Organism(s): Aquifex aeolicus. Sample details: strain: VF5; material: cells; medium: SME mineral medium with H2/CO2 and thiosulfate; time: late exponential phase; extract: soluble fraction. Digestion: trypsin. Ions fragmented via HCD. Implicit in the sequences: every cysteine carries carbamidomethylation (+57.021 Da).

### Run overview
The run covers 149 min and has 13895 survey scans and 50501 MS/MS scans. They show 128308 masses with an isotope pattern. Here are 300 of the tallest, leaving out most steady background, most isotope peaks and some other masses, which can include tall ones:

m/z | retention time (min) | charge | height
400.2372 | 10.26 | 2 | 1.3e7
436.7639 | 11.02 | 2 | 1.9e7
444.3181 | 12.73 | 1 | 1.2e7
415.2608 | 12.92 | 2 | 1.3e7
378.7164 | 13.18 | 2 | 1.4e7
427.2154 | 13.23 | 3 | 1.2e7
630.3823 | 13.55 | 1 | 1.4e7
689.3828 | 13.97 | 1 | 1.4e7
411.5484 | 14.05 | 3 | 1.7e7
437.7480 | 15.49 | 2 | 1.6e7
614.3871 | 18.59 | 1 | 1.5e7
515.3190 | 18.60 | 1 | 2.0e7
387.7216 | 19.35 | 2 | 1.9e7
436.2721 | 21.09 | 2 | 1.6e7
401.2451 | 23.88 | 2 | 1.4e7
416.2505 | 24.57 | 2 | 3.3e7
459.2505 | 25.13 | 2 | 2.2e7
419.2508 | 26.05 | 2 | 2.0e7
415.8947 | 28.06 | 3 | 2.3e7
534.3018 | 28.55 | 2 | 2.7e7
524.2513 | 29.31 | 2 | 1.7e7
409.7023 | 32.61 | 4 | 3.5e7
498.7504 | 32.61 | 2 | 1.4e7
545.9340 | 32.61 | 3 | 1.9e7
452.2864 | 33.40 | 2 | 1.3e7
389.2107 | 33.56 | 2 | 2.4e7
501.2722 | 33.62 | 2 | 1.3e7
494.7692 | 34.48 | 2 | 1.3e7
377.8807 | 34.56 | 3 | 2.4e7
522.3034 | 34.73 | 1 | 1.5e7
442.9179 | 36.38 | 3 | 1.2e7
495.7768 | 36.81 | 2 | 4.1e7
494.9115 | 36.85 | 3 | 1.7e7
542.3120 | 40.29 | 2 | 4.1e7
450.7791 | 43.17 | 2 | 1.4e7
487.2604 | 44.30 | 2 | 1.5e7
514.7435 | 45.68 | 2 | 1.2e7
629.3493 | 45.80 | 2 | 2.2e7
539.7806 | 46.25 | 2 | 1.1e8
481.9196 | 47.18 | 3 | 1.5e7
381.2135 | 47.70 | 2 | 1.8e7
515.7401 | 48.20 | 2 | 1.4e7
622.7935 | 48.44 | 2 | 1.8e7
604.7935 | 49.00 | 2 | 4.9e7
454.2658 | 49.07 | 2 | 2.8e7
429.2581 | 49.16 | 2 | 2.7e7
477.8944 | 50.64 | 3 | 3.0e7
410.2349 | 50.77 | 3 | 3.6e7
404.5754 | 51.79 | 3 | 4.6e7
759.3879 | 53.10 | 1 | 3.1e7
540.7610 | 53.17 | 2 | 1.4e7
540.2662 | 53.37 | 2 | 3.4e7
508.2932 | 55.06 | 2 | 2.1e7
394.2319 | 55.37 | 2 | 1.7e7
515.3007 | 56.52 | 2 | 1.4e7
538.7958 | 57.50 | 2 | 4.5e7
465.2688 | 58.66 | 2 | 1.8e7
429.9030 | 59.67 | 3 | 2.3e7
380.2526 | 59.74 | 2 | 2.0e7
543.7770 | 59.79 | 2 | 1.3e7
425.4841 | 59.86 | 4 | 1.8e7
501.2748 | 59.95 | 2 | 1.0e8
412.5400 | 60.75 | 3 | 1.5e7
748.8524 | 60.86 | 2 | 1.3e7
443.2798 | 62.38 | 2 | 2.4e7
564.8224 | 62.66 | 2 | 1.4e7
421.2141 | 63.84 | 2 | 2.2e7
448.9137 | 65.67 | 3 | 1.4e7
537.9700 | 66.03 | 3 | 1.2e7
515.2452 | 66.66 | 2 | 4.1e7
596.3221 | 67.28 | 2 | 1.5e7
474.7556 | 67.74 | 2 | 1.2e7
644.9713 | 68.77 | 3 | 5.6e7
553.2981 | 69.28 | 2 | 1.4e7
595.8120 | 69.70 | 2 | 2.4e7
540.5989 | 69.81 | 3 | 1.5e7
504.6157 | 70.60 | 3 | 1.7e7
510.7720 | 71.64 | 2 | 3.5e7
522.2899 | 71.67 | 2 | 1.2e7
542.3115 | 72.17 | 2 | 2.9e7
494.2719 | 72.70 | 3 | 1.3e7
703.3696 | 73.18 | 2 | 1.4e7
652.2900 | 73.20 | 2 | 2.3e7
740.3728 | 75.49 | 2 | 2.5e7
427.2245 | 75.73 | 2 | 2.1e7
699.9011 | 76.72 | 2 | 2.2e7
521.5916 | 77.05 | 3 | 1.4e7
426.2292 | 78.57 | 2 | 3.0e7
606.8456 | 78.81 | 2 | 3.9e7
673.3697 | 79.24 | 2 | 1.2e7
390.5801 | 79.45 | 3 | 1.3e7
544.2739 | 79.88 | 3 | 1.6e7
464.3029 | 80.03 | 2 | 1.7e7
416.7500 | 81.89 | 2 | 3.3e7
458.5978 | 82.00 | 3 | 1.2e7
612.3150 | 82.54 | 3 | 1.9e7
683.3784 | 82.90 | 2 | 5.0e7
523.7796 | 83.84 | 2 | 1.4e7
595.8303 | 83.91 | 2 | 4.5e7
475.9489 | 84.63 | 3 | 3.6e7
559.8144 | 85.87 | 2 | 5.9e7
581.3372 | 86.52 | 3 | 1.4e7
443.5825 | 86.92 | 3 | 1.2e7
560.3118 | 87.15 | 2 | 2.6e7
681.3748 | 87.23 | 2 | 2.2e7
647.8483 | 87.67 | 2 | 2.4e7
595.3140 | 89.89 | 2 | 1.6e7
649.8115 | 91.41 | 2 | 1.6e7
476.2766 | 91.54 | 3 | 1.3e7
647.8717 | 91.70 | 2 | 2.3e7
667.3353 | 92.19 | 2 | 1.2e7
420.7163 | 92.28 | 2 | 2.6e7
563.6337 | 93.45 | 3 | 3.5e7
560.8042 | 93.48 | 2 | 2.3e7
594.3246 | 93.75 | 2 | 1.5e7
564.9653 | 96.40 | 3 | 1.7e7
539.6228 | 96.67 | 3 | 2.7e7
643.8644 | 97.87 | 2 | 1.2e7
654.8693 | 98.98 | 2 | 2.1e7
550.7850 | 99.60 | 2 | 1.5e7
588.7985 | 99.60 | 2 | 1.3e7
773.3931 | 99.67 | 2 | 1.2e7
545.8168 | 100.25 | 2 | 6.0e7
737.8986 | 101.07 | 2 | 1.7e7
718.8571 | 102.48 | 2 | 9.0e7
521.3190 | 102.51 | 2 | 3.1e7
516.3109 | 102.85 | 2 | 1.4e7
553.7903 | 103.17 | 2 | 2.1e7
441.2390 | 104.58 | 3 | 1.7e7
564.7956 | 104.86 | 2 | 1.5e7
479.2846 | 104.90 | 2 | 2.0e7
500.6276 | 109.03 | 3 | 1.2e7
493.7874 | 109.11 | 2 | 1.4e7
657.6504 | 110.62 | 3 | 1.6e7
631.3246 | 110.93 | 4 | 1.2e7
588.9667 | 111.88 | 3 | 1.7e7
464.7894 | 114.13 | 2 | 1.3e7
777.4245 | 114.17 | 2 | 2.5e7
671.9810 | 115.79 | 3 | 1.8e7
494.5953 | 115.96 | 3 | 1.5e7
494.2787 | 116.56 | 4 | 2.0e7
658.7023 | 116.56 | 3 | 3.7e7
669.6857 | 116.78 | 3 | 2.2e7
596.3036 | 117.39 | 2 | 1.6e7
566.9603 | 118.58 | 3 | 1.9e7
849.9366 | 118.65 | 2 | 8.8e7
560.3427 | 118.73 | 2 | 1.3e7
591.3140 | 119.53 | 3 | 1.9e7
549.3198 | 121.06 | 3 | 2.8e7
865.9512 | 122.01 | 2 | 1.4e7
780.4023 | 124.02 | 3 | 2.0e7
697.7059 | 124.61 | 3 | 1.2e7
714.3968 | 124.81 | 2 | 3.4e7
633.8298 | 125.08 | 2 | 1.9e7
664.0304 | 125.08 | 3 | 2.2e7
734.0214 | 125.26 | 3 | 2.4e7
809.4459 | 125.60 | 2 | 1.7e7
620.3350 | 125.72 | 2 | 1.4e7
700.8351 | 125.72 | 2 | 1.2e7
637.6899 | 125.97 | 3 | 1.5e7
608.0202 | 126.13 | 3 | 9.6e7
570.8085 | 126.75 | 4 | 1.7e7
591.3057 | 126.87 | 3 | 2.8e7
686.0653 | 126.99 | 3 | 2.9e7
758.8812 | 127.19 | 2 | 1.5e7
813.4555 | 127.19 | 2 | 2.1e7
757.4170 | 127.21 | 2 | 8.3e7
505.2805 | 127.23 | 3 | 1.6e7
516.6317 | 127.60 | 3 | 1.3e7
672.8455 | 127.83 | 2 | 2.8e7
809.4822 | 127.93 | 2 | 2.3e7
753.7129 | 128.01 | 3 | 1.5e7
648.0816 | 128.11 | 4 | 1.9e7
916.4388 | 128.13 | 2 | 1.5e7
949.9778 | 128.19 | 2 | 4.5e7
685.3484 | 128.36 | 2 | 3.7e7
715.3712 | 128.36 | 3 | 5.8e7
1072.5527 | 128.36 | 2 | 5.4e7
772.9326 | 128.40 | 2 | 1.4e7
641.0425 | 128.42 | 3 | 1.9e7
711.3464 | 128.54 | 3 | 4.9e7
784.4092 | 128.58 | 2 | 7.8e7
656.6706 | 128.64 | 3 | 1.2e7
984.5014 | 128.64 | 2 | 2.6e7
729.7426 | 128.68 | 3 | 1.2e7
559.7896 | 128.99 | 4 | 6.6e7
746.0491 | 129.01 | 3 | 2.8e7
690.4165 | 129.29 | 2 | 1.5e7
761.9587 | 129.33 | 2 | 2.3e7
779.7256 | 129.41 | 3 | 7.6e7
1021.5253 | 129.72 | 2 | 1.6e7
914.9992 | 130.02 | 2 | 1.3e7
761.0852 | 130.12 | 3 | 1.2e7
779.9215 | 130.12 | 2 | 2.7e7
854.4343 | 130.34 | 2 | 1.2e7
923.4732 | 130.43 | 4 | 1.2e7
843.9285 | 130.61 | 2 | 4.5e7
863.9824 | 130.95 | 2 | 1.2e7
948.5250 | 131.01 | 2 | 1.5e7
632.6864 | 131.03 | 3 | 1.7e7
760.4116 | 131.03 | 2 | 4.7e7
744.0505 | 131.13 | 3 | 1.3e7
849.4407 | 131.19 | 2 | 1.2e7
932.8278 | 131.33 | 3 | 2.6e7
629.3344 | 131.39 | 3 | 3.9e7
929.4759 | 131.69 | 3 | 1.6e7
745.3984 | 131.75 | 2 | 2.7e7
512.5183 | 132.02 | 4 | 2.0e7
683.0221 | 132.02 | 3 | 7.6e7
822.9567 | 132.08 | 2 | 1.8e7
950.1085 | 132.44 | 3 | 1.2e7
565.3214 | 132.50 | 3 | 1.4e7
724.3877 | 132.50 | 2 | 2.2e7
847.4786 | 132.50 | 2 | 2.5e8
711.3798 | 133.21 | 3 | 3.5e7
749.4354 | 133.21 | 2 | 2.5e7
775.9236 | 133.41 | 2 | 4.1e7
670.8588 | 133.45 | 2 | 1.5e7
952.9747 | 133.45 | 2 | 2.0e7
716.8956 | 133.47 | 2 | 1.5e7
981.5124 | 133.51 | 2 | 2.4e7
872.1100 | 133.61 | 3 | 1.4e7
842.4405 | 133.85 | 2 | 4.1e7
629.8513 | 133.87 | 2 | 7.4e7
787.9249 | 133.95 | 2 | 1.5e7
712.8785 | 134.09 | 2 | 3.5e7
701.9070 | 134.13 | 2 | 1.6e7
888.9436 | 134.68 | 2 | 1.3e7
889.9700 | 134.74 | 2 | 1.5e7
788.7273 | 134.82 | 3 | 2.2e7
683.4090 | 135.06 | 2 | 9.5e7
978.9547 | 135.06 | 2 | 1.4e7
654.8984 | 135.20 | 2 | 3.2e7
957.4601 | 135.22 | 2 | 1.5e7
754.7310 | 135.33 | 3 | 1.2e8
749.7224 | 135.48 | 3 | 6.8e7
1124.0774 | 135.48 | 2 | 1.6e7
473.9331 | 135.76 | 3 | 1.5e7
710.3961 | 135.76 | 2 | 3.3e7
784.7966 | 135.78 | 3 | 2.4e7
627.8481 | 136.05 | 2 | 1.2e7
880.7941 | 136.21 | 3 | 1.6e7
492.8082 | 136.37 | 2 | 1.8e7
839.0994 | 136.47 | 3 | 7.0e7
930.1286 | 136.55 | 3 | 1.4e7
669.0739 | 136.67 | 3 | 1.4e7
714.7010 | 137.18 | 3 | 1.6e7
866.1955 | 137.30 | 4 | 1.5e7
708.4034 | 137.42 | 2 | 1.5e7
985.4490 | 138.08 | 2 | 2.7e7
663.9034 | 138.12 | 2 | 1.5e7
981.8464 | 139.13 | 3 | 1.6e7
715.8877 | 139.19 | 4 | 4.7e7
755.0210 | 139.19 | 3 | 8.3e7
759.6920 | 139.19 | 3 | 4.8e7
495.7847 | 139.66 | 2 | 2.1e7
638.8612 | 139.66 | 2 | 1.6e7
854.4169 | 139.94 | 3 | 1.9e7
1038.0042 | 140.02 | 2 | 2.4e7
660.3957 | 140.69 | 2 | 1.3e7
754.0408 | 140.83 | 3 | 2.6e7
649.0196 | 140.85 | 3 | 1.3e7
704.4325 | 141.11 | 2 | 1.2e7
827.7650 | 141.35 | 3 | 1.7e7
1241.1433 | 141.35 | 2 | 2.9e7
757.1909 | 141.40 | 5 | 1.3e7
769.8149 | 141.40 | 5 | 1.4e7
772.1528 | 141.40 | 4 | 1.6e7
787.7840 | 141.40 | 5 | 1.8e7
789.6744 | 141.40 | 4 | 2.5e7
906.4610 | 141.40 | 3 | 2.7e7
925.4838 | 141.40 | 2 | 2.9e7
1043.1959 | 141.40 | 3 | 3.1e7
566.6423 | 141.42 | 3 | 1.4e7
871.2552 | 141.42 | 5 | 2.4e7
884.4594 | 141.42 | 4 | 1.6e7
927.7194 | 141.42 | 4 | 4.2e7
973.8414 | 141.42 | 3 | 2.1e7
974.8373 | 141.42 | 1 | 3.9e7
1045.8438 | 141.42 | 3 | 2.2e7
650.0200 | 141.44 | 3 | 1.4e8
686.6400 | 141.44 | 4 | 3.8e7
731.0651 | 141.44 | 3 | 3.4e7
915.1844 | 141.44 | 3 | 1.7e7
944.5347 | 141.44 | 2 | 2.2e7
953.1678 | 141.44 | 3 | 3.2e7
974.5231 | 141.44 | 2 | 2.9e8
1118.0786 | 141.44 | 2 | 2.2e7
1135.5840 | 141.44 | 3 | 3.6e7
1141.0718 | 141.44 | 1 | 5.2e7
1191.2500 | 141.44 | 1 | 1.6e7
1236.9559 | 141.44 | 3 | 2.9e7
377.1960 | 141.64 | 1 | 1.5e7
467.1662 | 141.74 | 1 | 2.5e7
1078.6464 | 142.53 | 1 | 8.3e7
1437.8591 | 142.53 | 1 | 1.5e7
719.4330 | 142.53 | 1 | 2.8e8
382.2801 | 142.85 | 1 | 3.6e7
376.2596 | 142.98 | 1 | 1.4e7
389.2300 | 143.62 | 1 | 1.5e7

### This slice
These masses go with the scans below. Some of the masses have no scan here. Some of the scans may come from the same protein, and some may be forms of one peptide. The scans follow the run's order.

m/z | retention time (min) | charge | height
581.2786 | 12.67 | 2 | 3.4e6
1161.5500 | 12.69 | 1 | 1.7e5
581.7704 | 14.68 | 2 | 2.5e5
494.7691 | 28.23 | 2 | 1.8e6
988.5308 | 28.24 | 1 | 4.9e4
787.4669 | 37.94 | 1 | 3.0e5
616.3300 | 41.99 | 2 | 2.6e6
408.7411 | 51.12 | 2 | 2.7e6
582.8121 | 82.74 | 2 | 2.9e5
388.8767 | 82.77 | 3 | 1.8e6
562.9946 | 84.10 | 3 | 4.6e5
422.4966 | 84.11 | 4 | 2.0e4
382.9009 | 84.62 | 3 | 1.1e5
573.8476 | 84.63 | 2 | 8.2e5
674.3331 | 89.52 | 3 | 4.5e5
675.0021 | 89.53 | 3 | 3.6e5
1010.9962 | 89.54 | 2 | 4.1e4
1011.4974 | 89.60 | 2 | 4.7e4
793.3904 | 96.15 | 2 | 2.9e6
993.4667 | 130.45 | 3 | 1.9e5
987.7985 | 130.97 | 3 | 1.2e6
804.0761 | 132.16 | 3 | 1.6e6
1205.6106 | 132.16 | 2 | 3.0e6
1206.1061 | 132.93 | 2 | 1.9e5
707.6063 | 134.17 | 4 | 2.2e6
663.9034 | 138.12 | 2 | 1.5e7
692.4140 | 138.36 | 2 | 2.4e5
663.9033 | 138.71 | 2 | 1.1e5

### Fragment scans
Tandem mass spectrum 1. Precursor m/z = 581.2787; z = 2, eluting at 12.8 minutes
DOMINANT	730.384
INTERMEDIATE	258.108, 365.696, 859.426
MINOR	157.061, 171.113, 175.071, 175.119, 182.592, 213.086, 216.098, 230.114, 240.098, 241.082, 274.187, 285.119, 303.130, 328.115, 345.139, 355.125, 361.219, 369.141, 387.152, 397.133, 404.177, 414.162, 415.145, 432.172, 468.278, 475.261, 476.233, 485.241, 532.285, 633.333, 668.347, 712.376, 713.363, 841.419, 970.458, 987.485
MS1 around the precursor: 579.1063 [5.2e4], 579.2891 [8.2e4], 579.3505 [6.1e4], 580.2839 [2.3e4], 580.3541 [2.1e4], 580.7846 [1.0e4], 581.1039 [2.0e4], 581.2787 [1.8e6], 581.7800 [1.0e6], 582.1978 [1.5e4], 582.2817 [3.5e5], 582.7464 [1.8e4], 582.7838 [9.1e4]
Peak labels:
175.119 → y1
274.187 → y2
361.219 → y3
475.261 → y4
532.285 → y5
633.333 → y6
730.384 → y7
365.696 → y7++
859.426 → y8
987.485 → y9
175.071 → b2
303.130 → b3
432.172 → b4
712.376 → y7-H2O
713.363 → y7-NH3
841.419 → y8-H2O
970.458 → y9-NH3
485.241 → y9-H2O++
157.061 → b2-H2O
285.119 → b3-H2O
414.162 → b4-H2O
415.145 → b4-NH3
404.177 → a4
216.098 → int. SQ
230.114 → int. QE-CO
240.098 → int. QE-H2O
258.108 → int. QE
345.139 → int. SQE
Possible sequences: {"SSQEPTGNSVR": "confident, 99%"}

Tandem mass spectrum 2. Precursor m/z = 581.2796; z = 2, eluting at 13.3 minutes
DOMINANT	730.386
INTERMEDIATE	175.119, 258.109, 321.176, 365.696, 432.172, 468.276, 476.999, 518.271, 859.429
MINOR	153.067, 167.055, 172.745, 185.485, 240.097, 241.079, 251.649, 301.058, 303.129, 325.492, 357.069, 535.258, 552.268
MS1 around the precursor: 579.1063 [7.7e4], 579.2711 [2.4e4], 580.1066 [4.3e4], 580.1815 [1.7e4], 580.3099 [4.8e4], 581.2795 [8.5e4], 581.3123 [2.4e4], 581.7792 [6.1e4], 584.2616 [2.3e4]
The same precursor as scan 1 and at about the same time. Recurring here: that scan's b3, b4, y1, y7, y7++ and y8.
Peak labels:
175.119 → y1
730.386 → y7
365.696 → y7++
859.429 → y8
303.129 → b3
432.172 → b4
240.097 → int. QE-H2O
258.109 → int. QE
Possible sequences: {"SSQEPTGNSVR": "probable, 90%"}

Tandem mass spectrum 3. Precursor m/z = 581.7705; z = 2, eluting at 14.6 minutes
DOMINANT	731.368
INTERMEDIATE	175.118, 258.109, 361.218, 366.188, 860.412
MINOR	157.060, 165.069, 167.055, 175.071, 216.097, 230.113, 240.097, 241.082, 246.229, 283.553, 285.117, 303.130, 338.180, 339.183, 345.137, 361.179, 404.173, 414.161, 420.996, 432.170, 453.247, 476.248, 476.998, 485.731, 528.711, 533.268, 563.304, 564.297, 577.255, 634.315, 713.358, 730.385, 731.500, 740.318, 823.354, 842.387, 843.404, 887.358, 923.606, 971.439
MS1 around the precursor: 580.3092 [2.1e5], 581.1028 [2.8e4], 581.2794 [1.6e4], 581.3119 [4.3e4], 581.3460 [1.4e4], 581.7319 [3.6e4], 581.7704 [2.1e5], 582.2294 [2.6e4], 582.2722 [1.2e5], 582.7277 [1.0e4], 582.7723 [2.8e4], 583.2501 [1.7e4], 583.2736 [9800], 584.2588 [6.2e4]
Against scan 2, the neutral mass is about 0.98 Da heavier. Recurring here: that scan's b3, b4 and y1. Shifted by that mass, divided by the ion's charge: that scan's y7 to 731.368, y7++ to 366.188, y8 to 860.412.
Peak labels:
175.118 → y1
361.218 → y3
476.248 → y4
533.268 → y5
634.315 → y6
731.368 → y7
366.188 → y7++
860.412 → y8
175.071 → b2
303.130 → b3
432.170 → b4
713.358 → y7-H2O
971.439 → y9-NH3
485.731 → y9-H2O++
157.060 → b2-H2O
285.117 → b3-H2O
414.161 → b4-H2O
216.097 → int. SQ
230.113 → int. QE-CO
240.097 → int. QE-H2O
258.109 → int. QE
345.137 → int. SQE
Possible sequences: {"SSQEPTGN(deam)SVR": "confident, 99%"}

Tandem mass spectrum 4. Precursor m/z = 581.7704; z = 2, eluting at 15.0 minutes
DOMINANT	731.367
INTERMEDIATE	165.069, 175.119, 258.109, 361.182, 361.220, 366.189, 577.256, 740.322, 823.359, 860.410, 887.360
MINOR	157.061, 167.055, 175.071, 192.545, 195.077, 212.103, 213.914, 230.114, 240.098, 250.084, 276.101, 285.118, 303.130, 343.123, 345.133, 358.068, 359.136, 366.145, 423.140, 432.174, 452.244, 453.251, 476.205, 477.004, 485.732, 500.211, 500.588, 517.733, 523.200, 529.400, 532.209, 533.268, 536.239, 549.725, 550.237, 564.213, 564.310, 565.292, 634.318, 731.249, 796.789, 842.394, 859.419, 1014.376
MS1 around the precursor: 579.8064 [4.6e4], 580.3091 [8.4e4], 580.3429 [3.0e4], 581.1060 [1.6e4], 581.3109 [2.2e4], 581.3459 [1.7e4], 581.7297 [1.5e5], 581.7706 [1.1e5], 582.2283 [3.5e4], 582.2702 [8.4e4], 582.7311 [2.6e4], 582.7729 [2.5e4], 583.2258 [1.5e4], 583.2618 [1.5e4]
Same precursor as scan 3 and at about the same time. Shared peaks include that scan's b4, y1, y3, y5, y6, y7, y7++ and y8.
Peak labels:
175.119 → y1
361.220 → y3
533.268 → y5
634.318 → y6
731.367 → y7
366.189 → y7++
860.410 → y8
175.071 → b2
303.130 → b3
432.174 → b4
842.394 → y8-H2O
485.732 → y9-H2O++
157.061 → b2-H2O
285.118 → b3-H2O
230.114 → int. QE-CO
240.098 → int. QE-H2O
258.109 → int. QE
Possible sequences: {"SSQEPTGN(deam)SVR": "confident, 98%"}

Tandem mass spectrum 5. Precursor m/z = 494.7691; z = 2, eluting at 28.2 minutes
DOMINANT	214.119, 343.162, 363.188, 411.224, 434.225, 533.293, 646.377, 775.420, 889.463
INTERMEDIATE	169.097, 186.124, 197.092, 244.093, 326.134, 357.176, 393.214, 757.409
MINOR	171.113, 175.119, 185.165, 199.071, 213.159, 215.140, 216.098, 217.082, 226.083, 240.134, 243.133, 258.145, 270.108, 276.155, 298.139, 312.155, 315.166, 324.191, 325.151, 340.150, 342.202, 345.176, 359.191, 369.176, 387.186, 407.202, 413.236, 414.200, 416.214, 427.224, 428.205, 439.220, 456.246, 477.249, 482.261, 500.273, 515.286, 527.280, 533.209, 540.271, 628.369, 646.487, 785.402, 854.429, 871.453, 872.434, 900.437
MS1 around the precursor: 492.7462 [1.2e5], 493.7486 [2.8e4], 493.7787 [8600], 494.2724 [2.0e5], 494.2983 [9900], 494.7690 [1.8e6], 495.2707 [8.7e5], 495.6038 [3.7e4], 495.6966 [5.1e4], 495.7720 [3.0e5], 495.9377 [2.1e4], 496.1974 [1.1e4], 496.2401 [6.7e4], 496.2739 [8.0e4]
Peak labels:
276.155 → y2
363.188 → y3
434.225 → y4
533.293 → y5
646.377 → y6
775.420 → y7
889.463 → y8
214.119 → b2
343.162 → b3
456.246 → b4
258.145 → y2-H2O
345.176 → y3-H2O
416.214 → y4-H2O
515.286 → y5-H2O
628.369 → y6-H2O
757.409 → y7-H2O
871.453 → y8-H2O
872.434 → y8-NH3
197.092 → b2-NH3
325.151 → b3-H2O
326.134 → b3-NH3
439.220 → b4-NH3
186.124 → a2
315.166 → a3
171.113 → int. VA
185.165 → int. IV-CO
199.071 → int. SE-H2O
213.159 → int. IV
215.140 → int. EI-CO
216.098 → int. NE-CO
217.082 → int. SE
226.083 → int. NE-H2O
243.133 → int. EI
244.093 → int. NE
324.191 → int. EIV-H2O
342.202 → int. EIV
357.176 → int. NEI
387.186 → int. VASE
413.236 → int. EIVA
Possible sequences: {"VNEIVASEK": "confident, 99%"}

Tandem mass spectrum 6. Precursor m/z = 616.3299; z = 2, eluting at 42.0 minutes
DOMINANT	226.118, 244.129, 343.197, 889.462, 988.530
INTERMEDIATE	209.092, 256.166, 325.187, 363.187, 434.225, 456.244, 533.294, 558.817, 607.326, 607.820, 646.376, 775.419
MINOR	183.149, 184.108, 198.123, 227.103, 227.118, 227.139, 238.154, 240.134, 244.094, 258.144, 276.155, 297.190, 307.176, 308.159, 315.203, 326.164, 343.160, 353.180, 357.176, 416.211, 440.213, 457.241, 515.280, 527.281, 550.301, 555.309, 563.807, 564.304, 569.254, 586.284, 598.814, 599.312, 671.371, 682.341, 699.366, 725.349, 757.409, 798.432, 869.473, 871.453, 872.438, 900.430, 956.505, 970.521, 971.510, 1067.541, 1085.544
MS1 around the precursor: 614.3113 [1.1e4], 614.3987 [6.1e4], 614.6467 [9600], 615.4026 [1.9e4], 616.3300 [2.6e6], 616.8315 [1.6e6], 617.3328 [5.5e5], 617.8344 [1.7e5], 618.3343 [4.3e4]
Compared with scan 5, this peptide measures about 243.12 Da heavier. Shared peaks include scan 5's y2, y3, y4, y5, y6, y7 and y8. Shifted by that mass: that scan's b2 to 457.241 (b4 here), b3 to 586.284 (b5 here), b4 to 699.366 (b6 here).
Peak labels:
276.155 → y2
363.187 → y3
434.225 → y4
533.294 → y5
646.376 → y6
775.419 → y7
889.462 → y8
988.530 → y9
558.817 → y10++
244.129 → b2
343.197 → b3
457.241 → b4
586.284 → b5
699.366 → b6
798.432 → b7
869.473 → b8
956.505 → b9
1085.544 → b10
258.144 → y2-H2O
416.211 → y4-H2O
515.280 → y5-H2O
757.409 → y7-H2O
871.453 → y8-H2O
872.438 → y8-NH3
970.521 → y9-H2O
971.510 → y9-NH3
550.301 → y10-NH3++
226.118 → b2-H2O
227.103 → b2-NH3
325.187 → b3-H2O
440.213 → b4-NH3
569.254 → b5-NH3
682.341 → b6-NH3
1067.541 → b10-H2O
315.203 → a3
671.371 → a6
607.326 → p-H2O++
607.820 → p-NH3++
244.094 → int. NE
343.160 → int. VNE
357.176 → int. NEI
456.244 → int. VNEI
Possible sequences: {"DKVNEIVASEK": "confident, 99%"}

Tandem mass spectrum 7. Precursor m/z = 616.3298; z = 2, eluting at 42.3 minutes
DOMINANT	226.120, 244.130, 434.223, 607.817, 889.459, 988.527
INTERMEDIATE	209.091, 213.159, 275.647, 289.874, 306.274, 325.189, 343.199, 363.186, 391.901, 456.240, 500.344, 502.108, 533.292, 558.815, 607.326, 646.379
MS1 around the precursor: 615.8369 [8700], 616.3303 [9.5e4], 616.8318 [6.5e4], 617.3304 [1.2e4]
The same precursor as scan 6 and at about the same time. Recurring here: scan 6's b3, y3, y4, y5, y6, y8, y9 and y10++.
Peak labels:
363.186 → y3
434.223 → y4
533.292 → y5
646.379 → y6
889.459 → y8
988.527 → y9
558.815 → y10++
244.130 → b2
343.199 → b3
226.120 → b2-H2O
325.189 → b3-H2O
607.326 → p-H2O++
607.817 → p-NH3++
213.159 → int. IV
456.240 → int. VNEI
Possible sequences: {"DKVNEIVASEK": "confident, 99%"}

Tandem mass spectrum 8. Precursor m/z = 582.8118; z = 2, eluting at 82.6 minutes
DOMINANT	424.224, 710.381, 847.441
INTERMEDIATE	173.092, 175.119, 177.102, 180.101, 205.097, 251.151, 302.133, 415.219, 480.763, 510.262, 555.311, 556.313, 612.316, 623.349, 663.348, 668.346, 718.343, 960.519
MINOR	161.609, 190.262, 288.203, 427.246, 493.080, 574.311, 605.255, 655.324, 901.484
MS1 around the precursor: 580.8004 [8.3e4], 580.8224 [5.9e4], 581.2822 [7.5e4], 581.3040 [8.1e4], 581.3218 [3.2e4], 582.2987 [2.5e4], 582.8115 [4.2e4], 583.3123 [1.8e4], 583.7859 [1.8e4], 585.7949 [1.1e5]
Peak labels:
175.119 → y1
510.262 → y4
623.349 → y5
710.381 → y6
847.441 → y7
424.224 → y7++
960.519 → y8
480.763 → y8++
205.097 → b2
415.219 → y7-H2O++
177.102 → a2
173.092 → int. TA
251.151 → int. LH
Possible sequences: {"GFLHSLYTAR": "confident, 99%"}

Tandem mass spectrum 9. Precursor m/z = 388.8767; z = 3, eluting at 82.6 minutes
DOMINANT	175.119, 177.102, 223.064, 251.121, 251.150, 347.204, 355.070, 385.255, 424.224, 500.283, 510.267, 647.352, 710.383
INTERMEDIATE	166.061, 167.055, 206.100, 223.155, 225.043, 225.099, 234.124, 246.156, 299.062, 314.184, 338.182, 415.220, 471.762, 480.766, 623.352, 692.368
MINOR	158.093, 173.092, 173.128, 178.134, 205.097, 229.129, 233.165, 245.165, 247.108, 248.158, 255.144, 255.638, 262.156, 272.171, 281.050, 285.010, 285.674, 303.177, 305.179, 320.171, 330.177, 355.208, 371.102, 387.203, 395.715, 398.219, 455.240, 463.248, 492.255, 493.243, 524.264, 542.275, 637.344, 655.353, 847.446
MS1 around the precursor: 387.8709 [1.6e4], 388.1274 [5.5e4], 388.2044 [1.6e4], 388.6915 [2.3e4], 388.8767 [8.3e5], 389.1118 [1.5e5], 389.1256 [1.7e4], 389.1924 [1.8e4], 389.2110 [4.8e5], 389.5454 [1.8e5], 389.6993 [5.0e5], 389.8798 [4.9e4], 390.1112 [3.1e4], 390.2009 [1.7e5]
The same neutral mass as scan 8, at another charge and at about the same time. The peaks in common include scan 8's b2, y1, y4, y5, y6, y7, y7++ and y8++.
Peak labels:
175.119 → y1
246.156 → y2
347.204 → y3
510.267 → y4
255.638 → y4++
623.352 → y5
710.383 → y6
847.446 → y7
424.224 → y7++
480.766 → y8++
205.097 → b2
455.240 → b4
542.275 → b5
655.353 → b6
158.093 → y1-NH3
229.129 → y2-NH3
330.177 → y3-NH3
492.255 → y4-H2O
493.243 → y4-NH3
303.177 → y5-H2O++
692.368 → y6-H2O
415.220 → y7-H2O++
471.762 → y8-H2O++
524.264 → b5-H2O
637.344 → b6-H2O
177.102 → a2
173.092 → int. TA
223.155 → int. LH-CO
225.099 → int. HS
251.150 → int. LH
320.171 → int. LHS-H2O
338.182 → int. LHS
398.219 → int. FLH
Possible sequences: {"GFLHSLYTAR": "confident, 99%"}

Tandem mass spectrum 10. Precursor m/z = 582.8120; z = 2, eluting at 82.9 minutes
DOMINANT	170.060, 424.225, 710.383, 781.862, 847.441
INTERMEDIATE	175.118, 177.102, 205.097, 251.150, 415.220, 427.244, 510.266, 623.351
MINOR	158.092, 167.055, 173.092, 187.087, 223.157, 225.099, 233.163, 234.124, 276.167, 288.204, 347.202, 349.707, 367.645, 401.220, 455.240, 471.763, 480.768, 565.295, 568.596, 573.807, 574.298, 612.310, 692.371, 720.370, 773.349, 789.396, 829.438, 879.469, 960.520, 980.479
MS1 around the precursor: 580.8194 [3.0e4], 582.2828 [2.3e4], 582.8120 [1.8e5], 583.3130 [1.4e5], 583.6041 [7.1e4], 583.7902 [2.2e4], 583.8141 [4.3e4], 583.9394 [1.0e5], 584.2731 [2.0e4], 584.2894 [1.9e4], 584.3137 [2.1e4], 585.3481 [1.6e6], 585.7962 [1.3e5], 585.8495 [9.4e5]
The same precursor as scan 8 and at about the same time. Recurring here: that scan's y1, y4, y5, y6, y7, y7++, y8 and y8++.
Peak labels:
175.118 → y1
347.202 → y3
510.266 → y4
623.351 → y5
710.383 → y6
847.441 → y7
424.225 → y7++
960.520 → y8
480.768 → y8++
205.097 → b2
455.240 → b4
158.092 → y1-NH3
692.371 → y6-H2O
829.438 → y7-H2O
415.220 → y7-H2O++
471.763 → y8-H2O++
187.087 → b2-H2O
177.102 → a2
427.244 → a4
573.807 → p-H2O++
574.298 → p-NH3++
173.092 → int. TA
223.157 → int. LH-CO
225.099 → int. HS
251.150 → int. LH
Possible sequences: {"GFLHSLYTAR": "confident, 99%"}

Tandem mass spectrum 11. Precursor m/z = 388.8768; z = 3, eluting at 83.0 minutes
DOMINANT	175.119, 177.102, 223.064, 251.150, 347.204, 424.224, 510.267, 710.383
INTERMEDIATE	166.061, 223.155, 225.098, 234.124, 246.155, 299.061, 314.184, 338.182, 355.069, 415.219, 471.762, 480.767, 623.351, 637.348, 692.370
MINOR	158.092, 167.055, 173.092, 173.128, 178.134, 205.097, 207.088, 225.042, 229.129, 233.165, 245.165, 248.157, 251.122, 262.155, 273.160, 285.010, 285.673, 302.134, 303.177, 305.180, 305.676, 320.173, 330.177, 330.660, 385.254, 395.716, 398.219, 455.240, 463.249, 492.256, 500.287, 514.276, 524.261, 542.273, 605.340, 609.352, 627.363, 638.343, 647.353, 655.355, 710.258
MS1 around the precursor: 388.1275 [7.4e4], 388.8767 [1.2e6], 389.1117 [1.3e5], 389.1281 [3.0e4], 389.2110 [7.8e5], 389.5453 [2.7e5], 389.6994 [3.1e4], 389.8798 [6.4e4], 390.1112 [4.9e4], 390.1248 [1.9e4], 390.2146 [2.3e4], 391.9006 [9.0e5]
Same precursor as scan 9 and at about the same time. The peaks in common include scan 9's y1, y2, y3, y4, y5, y6, y7++ and y8++.
Peak labels:
175.119 → y1
246.155 → y2
347.204 → y3
510.267 → y4
623.351 → y5
710.383 → y6
424.224 → y7++
480.767 → y8++
205.097 → b2
455.240 → b4
542.273 → b5
655.355 → b6
158.092 → y1-NH3
229.129 → y2-NH3
330.177 → y3-NH3
492.256 → y4-H2O
605.340 → y5-H2O
303.177 → y5-H2O++
692.370 → y6-H2O
415.219 → y7-H2O++
471.762 → y8-H2O++
524.261 → b5-H2O
637.348 → b6-H2O
177.102 → a2
514.276 → a5
627.363 → a6
173.092 → int. TA
207.088 → int. HS-H2O
223.155 → int. LH-CO
225.098 → int. HS
251.150 → int. LH
320.173 → int. LHS-H2O
338.182 → int. LHS
398.219 → int. FLH
Possible sequences: {"GFLHSLYTAR": "confident, 99%"}

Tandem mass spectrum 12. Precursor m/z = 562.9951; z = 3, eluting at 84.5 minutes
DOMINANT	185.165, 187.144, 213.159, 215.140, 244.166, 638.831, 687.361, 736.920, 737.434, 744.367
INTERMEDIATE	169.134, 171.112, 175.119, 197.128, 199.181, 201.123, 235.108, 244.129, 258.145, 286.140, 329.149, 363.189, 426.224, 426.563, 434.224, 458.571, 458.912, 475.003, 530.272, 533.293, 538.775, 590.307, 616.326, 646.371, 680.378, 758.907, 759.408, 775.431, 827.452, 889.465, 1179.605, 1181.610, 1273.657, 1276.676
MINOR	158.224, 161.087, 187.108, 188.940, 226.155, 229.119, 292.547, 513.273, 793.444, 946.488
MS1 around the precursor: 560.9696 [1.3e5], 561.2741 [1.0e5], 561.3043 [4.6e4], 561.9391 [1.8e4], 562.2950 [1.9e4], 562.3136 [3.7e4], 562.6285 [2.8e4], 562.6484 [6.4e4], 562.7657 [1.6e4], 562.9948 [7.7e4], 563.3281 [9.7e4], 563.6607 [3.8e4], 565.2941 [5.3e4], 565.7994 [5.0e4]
Against scan 6, this peptide measures about 455.32 Da heavier. Shared peaks include scan 6's y3, y4, y5, y6, y7 and y8.
Peak labels:
363.189 → y3
434.224 → y4
533.293 → y5
646.371 → y6
775.431 → y7
889.465 → y8
616.326 → y11++
680.378 → y12++
736.920 → y13++
215.140 → b2
258.145 → y2-H2O
197.128 → b2-H2O
187.144 → a2
Possible sequences: {"TLLKDKVNEIVASEK": "confident, 98%"}

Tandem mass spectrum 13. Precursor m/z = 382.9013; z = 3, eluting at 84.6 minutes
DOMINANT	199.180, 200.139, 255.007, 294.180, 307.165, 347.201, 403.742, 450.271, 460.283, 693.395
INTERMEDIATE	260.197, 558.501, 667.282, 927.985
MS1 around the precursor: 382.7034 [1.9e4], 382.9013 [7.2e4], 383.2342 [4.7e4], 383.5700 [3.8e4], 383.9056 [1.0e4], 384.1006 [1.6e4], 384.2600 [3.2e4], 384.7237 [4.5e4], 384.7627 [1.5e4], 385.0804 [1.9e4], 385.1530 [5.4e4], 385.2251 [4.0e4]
Peak labels:
294.180 → y2
450.271 → y4
693.395 → y6
347.201 → y6++
403.742 → y7++
460.283 → y8++
200.139 → a2
Possible sequences: {"NLLIDKGVFK": "confident, 99%"}

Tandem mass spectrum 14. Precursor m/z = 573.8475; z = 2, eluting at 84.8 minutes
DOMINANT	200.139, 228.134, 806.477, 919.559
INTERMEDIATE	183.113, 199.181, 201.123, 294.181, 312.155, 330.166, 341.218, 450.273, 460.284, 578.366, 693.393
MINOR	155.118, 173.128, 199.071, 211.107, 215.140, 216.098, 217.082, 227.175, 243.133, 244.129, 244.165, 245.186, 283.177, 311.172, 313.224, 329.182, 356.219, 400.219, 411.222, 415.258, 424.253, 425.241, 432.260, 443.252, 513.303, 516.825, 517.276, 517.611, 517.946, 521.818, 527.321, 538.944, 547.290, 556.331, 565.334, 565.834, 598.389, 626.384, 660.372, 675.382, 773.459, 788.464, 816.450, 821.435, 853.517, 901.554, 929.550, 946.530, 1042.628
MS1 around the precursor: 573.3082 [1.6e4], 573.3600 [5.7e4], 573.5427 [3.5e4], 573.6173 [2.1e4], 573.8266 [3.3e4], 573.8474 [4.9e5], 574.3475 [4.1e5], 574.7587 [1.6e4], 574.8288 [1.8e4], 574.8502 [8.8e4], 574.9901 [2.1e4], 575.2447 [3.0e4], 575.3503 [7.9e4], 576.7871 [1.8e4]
Same neutral mass as scan 13, at another charge and at about the same time. The peaks in common include that scan's y2, y4, y6 and y8++.
Peak labels:
294.181 → y2
450.273 → y4
578.366 → y5
693.393 → y6
806.477 → y7
919.559 → y8
460.284 → y8++
516.825 → y9++
228.134 → b2
341.218 → b3
853.517 → b8
432.260 → y4-H2O
675.382 → y6-H2O
788.464 → y7-H2O
901.554 → y8-H2O
211.107 → b2-NH3
200.139 → a2
313.224 → a3
565.334 → p-NH3++
199.181 → int. LL-CO
227.175 → int. LL
244.129 → int. DK
400.219 → int. DKGV
Possible sequences: {"NLLIDKGVFK": "confident, 99%"}

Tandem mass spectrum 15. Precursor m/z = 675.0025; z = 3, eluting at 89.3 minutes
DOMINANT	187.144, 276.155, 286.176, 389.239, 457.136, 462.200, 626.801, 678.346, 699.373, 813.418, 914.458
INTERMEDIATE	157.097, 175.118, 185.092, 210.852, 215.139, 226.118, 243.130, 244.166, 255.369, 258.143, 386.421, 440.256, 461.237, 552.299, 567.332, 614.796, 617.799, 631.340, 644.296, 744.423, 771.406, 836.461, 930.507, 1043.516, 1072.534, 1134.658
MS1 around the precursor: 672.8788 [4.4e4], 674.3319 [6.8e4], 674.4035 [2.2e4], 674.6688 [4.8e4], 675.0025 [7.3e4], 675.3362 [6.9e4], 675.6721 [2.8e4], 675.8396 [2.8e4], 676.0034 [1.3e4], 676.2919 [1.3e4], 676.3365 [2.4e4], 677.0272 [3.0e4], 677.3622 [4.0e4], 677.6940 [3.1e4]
Peak labels:
276.155 → y2
389.239 → y3
552.299 → y4
699.373 → y5
813.418 → y6
914.458 → y7
1072.534 → y9
678.346 → b6
258.143 → y2-H2O
614.796 → y11-H2O++
Possible sequences: {"GSYKELPSSGTTNFYLEK picked at isotope +2": "probable, 90%"}

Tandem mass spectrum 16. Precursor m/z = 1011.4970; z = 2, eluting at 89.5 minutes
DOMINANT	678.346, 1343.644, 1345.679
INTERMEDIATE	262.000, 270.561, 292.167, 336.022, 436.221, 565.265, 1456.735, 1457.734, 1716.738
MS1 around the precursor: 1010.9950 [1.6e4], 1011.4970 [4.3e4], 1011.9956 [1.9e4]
Peak labels:
1343.644 → y12
1456.735 → y13
436.221 → b4
565.265 → b5
678.346 → b6
292.167 → int. YK
1457.734 → y13 iso1
Possible sequences: {"GSYKELPSSGTTNFYLEK picked at isotope +1": "possible, 60%", "other": "possible, 40%"}

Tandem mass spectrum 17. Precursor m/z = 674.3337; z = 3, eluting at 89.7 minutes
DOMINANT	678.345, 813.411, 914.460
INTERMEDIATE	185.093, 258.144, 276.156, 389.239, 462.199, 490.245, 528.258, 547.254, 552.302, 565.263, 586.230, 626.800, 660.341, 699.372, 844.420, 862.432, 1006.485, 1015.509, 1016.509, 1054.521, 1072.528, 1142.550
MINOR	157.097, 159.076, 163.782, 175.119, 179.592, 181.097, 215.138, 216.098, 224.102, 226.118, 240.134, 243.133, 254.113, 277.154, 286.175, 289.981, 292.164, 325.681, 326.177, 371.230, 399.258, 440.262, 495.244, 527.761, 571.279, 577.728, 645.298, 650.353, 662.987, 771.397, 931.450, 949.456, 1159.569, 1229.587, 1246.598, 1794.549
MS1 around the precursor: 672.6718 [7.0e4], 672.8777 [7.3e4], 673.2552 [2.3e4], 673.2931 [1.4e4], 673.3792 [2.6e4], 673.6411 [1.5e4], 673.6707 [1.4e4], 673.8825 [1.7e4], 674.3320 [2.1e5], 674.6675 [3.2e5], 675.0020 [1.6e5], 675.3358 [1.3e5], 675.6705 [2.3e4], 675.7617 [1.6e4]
Peak labels:
276.156 → y2
389.239 → y3
552.302 → y4
699.372 → y5
813.411 → y6
914.460 → y7
1015.509 → y8
1072.528 → y9
1159.569 → y10
1246.598 → y11
565.263 → b5
678.345 → b6
862.432 → b8
949.456 → b9
1006.485 → b10
258.144 → y2-H2O
371.230 → y3-H2O
1054.521 → y9-H2O
527.761 → y9-H2O++
528.258 → y9-NH3++
571.279 → y10-H2O++
547.254 → b5-H2O
660.341 → b6-H2O
844.420 → b8-H2O
931.450 → b9-H2O
650.353 → a6
157.097 → int. PS-CO
159.076 → int. GT
185.093 → int. PS
215.138 → int. EL-CO
216.098 → int. TN
243.133 → int. EL
277.154 → int. YL
292.164 → int. YK
1016.509 → y8 iso1
Possible sequences: {"GSYKELPSSGTTNFYLEK": "confident, 99%"}

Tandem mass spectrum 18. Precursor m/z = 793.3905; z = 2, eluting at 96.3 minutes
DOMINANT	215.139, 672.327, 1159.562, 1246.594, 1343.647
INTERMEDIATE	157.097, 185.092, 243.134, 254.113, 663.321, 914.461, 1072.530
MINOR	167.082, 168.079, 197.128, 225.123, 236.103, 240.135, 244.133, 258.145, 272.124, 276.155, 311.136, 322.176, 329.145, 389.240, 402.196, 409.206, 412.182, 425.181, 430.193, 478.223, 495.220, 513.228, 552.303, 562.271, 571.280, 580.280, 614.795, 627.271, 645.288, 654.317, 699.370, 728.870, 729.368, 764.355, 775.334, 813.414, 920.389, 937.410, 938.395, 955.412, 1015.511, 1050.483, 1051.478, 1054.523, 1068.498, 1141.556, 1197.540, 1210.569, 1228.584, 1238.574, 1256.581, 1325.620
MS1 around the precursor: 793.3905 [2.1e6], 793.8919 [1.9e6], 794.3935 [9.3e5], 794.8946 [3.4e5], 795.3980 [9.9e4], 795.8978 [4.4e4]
Against scan 17, this peptide measures about 435.21 Da lighter. The peaks in common include that scan's y4, y5, y6, y7, y8, y9, y10 and y11. Shifted by that mass: that scan's b6 to 243.134 (b2 here).
Peak labels:
276.155 → y2
389.240 → y3
552.303 → y4
699.370 → y5
813.414 → y6
914.461 → y7
1015.511 → y8
1072.530 → y9
1159.562 → y10
580.280 → y10++
1246.594 → y11
1343.647 → y12
728.870 → y13++
243.134 → b2
1197.540 → b11
258.145 → y2-H2O
1054.523 → y9-H2O
1141.556 → y10-H2O
1228.584 → y11-H2O
614.795 → y11-H2O++
663.321 → y12-H2O++
225.123 → b2-H2O
322.176 → b3-H2O
409.206 → b4-H2O
215.139 → a2
157.097 → int. PS-CO
167.082 → int. PS-H2O
185.092 → int. PS
254.113 → int. PSS-H2O
272.124 → int. PSS
329.145 → int. PSSG
425.181 → int. NFY
430.193 → int. PSSGT
729.368 → y13++ iso1
Possible sequences: {"ELPSSGTTNFYLEK": "confident, 99%"}

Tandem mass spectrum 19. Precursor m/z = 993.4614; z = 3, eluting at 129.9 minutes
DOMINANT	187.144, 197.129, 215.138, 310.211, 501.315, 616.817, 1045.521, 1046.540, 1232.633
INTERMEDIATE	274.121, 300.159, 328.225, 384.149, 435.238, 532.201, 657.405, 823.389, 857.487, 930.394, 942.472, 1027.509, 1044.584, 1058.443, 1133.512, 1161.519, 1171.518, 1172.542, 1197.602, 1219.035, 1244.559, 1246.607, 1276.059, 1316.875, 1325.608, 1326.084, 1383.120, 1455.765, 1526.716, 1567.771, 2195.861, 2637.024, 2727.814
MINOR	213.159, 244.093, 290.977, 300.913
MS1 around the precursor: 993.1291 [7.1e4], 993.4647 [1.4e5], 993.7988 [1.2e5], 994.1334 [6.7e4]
Peak labels:
501.315 → y4
657.405 → y6
857.487 → y8
1232.633 → y11
616.817 → y11++
1567.771 → y14
1276.059 → y23++
1325.608 → y24++
215.138 → b2
328.225 → b3
197.129 → b2-H2O
310.211 → b3-H2O
187.144 → a2
213.159 → int. LV
Possible sequences: {"ITLVDDGSM(ox)EEGFSTFPYDAEGVPTRK picked at isotope +1": "probable, 90%"}

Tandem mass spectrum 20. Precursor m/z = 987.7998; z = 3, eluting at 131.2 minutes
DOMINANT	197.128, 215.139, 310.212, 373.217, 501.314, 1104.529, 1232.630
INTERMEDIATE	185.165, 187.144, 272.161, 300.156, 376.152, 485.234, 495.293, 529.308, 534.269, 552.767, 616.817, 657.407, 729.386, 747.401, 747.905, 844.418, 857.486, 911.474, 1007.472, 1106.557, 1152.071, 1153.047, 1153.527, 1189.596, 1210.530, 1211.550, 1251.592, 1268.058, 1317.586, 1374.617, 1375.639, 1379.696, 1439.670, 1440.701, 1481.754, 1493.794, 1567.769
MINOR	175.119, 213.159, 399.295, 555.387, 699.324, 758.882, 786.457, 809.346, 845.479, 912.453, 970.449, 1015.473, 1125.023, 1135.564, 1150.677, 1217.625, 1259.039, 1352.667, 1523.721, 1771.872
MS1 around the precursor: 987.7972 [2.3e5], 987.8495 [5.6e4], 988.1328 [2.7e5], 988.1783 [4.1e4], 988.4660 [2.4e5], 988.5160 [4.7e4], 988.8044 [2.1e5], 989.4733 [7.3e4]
Peak labels:
501.314 → y4
657.407 → y6
786.457 → y7
857.486 → y8
1135.564 → y10
1232.630 → y11
616.817 → y11++
1379.696 → y12
1567.769 → y14
1771.872 → y16
1015.473 → y18++
1153.047 → y21++
1210.530 → y22++
1268.058 → y23++
1317.586 → y24++
215.139 → b2
1259.039 → y23-H2O++
197.128 → b2-H2O
310.212 → b3-H2O
187.144 → a2
185.165 → int. LV-CO
213.159 → int. LV
376.152 → int. PYD
Possible sequences: {"ITLVDDGSMEEGFSTFPYDAEGVPTRK": "confident, 99%"}

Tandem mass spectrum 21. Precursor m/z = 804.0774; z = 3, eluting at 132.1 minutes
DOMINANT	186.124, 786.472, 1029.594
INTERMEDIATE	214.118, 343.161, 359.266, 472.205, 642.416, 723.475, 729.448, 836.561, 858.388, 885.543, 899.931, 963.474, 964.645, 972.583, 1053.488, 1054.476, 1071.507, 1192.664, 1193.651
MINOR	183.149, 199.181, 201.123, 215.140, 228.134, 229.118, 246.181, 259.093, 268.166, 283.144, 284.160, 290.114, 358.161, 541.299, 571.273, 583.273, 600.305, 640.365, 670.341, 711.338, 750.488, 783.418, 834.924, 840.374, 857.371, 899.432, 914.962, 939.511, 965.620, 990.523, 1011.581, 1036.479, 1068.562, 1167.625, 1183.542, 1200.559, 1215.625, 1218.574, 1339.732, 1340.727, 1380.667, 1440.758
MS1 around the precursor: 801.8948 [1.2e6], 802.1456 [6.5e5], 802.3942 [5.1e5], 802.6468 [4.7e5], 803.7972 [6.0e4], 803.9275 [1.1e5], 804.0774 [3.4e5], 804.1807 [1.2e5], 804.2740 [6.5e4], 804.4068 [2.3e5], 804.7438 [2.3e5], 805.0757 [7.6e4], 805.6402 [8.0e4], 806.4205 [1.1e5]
Peak labels:
246.181 → y2
359.266 → y3
642.416 → y6
729.448 → y7
786.472 → y8
885.543 → y9
972.583 → y10
1029.594 → y11
1192.664 → y12
1339.732 → y13
1440.758 → y14
214.118 → b2
343.161 → b3
472.205 → b4
571.273 → b5
857.371 → b8
1071.507 → b10
1218.574 → b11
1011.581 → y11-H2O
1053.488 → b10-H2O
1054.476 → b10-NH3
1200.559 → b11-H2O
186.124 → a2
201.123 → int. VE-CO
215.140 → int. LT
229.118 → int. VE
259.093 → int. EE
284.160 → int. PSV
358.161 → int. VEE
1340.727 → y13 iso1
Possible sequences: {"NVEEVGNDLTFYGSVGSPSVLVK": "confident, 99%"}

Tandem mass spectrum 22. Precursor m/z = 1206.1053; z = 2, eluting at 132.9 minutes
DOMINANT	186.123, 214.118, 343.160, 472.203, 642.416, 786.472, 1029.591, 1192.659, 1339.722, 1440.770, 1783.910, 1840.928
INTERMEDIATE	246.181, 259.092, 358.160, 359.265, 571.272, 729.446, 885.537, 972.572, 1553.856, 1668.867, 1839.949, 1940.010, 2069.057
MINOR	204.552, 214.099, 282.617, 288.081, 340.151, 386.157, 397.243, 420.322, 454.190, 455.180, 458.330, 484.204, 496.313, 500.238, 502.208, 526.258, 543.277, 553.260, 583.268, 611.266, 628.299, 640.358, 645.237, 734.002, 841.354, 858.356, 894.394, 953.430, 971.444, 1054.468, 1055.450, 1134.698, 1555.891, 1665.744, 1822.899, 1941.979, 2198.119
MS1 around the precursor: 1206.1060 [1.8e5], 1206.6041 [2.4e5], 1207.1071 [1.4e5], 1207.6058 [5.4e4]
Relative to scan 21, this peptide measures about 0.99 Da heavier. Recurring here: that scan's y7, y8, y9, y10, y11, y12, y13 and y14. Moved by the same mass: that scan's b8 to 858.356.
Peak labels:
246.181 → y2
359.265 → y3
458.330 → y4
642.416 → y6
729.446 → y7
786.472 → y8
885.537 → y9
972.572 → y10
1029.591 → y11
1192.659 → y12
1339.722 → y13
1440.770 → y14
1553.856 → y15
1668.867 → y16
1783.910 → y17
1840.928 → y18
1940.010 → y19
2069.057 → y20
214.118 → b2
343.160 → b3
472.203 → b4
571.272 → b5
628.299 → b6
858.356 → b8
454.190 → b4-H2O
455.180 → b4-NH3
553.260 → b5-H2O
611.266 → b6-NH3
953.430 → b9-H2O
1054.468 → b10-H2O
1055.450 → b10-NH3
186.123 → a2
543.277 → a5
259.092 → int. EE
288.081 → int. GN(deam)D
340.151 → int. VEE-H2O
358.160 → int. VEE
397.243 → int. PSVL
496.313 → int. PSVLV
Possible sequences: {"NVEEVGN(deam)DLTFYGSVGSPSVLVK": "confident, 99%"}

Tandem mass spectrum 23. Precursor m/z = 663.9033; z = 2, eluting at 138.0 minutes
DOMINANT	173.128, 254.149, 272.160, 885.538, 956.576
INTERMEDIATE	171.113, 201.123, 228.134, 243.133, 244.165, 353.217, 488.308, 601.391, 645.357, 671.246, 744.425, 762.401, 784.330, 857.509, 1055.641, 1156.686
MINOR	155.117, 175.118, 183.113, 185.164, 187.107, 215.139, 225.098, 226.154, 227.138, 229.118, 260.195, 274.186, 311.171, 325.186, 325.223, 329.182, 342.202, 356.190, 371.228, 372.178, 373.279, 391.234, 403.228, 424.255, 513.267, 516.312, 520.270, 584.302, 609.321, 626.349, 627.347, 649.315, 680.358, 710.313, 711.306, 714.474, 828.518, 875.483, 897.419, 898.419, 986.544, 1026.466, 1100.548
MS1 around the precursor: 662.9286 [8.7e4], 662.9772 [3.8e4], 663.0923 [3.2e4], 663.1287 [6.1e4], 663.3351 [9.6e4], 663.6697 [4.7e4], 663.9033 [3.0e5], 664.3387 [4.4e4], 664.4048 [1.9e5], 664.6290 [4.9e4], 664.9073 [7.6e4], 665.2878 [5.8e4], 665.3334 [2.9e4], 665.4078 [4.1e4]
Peak labels:
260.195 → y2
373.279 → y3
488.308 → y4
601.391 → y5
714.474 → y6
828.518 → y7
885.538 → y8
956.576 → y9
1055.641 → y10
1156.686 → y11
171.113 → b2
272.160 → b3
371.228 → b4
254.149 → b3-H2O
353.217 → b4-H2O
424.255 → b5-H2O
244.165 → a3
173.128 → int. TV-CO
183.113 → int. TV-H2O
201.123 → int. TV
215.139 → int. IT
228.134 → int. NI
229.118 → int. LD
329.182 → int. TVAG
342.202 → int. ILD
356.190 → int. AGNI
Possible sequences: {"GITVAGNILDLLK": "confident, 99%"}

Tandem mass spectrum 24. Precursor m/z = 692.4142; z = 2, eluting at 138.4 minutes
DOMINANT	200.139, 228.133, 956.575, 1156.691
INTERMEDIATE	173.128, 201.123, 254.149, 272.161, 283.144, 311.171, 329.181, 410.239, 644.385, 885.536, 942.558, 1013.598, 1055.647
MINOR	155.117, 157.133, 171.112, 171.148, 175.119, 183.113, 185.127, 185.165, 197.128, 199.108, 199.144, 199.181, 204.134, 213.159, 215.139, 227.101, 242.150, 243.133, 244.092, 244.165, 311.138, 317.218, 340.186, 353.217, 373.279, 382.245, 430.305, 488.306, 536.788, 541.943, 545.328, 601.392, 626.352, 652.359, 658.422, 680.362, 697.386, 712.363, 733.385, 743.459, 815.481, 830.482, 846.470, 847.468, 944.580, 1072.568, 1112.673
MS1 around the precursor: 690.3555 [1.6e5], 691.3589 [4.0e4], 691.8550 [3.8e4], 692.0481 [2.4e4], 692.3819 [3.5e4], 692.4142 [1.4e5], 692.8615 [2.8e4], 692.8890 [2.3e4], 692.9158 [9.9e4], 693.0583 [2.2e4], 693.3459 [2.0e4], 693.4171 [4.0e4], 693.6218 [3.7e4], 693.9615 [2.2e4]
Peak labels: no assignments
Possible sequences: no reliable match

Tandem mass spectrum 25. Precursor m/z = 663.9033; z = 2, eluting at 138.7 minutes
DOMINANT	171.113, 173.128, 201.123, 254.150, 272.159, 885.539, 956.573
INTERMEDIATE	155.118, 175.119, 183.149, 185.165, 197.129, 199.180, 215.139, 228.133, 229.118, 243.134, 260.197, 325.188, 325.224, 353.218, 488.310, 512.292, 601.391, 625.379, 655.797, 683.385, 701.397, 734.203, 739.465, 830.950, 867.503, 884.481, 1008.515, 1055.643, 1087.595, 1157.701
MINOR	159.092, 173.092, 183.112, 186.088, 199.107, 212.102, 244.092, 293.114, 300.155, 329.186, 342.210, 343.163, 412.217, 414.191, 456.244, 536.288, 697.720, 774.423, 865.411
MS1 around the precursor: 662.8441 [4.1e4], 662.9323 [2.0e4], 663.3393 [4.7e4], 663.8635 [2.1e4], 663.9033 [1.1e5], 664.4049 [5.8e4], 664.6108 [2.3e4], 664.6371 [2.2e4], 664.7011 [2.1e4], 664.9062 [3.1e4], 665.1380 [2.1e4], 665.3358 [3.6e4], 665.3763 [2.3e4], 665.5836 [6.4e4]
The same precursor as scan 23. The peaks in common include scan 23's b2, b3, y2, y4, y5, y8, y9 and y10.
Peak labels:
260.197 → y2
488.310 → y4
601.391 → y5
885.539 → y8
956.573 → y9
1055.643 → y10
171.113 → b2
272.159 → b3
254.150 → b3-H2O
353.218 → b4-H2O
228.133 → int. VAG
456.244 → int. NILD
Possible sequences: {"GITVAGNILDLLK": "confident, 99%"}
Probable second peptide in the scan: GGADILHYDVMDGHFVPNITAGYEILSHIR [z=5] - y1 175.119, b3 186.088, y4 512.292, y5 625.379, y7 867.503, y9 1087.595

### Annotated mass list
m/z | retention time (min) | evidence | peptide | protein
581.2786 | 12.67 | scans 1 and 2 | SSQEPTGNSVR | pmbA
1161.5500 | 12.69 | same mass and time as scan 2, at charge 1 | SSQEPTGNSVR | pmbA
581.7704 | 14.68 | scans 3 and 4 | SSQEPTGN(deam)SVR | pmbA
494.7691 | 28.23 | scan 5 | VNEIVASEK | pmbA
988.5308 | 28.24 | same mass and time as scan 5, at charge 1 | VNEIVASEK | pmbA
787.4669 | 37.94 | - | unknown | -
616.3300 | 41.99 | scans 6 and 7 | DKVNEIVASEK | pmbA
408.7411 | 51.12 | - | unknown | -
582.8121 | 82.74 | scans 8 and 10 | GFLHSLYTAR | pmbA
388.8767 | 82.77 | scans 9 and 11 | GFLHSLYTAR | pmbA
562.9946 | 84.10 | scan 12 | TLLKDKVNEIVASEK | pmbA
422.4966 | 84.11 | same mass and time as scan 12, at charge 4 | TLLKDKVNEIVASEK | pmbA
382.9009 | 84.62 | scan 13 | NLLIDKGVFK | pmbA
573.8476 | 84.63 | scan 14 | NLLIDKGVFK | pmbA
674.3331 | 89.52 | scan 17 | GSYKELPSSGTTNFYLEK | pmbA
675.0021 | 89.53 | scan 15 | GSYKELPSSGTTNFYLEK picked at isotope +2 | pmbA
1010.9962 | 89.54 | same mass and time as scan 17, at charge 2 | GSYKELPSSGTTNFYLEK | pmbA
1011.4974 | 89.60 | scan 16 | GSYKELPSSGTTNFYLEK picked at isotope +1 (uncertain) | pmbA, if the peptide is right
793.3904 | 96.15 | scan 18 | ELPSSGTTNFYLEK | pmbA
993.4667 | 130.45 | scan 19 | ITLVDDGSM(ox)EEGFSTFPYDAEGVPTRK picked at isotope +1 | pmbA
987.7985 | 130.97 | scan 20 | ITLVDDGSMEEGFSTFPYDAEGVPTRK | pmbA
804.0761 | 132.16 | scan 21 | NVEEVGNDLTFYGSVGSPSVLVK | pmbA
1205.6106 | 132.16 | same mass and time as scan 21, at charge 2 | NVEEVGNDLTFYGSVGSPSVLVK | pmbA
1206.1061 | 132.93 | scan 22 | NVEEVGN(deam)DLTFYGSVGSPSVLVK | pmbA
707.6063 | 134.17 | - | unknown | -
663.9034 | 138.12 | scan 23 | GITVAGNILDLLK | pmbA
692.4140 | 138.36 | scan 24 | unknown | -
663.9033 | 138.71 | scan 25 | GITVAGNILDLLK | pmbA

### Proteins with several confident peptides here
- Scans 1, 2, 3, 4, 5, 6, 7, 8, 9, 10, 11, 12, 13, 14, 15, 17, 18, 19, 20, 21, 22, 23 and 25: 11 peptides of Peptide maturation (pmbA, O67719). These scans cover residues 254-315, 317-345 and 399-434 of its 441 residues. Scan 16 may belong here too.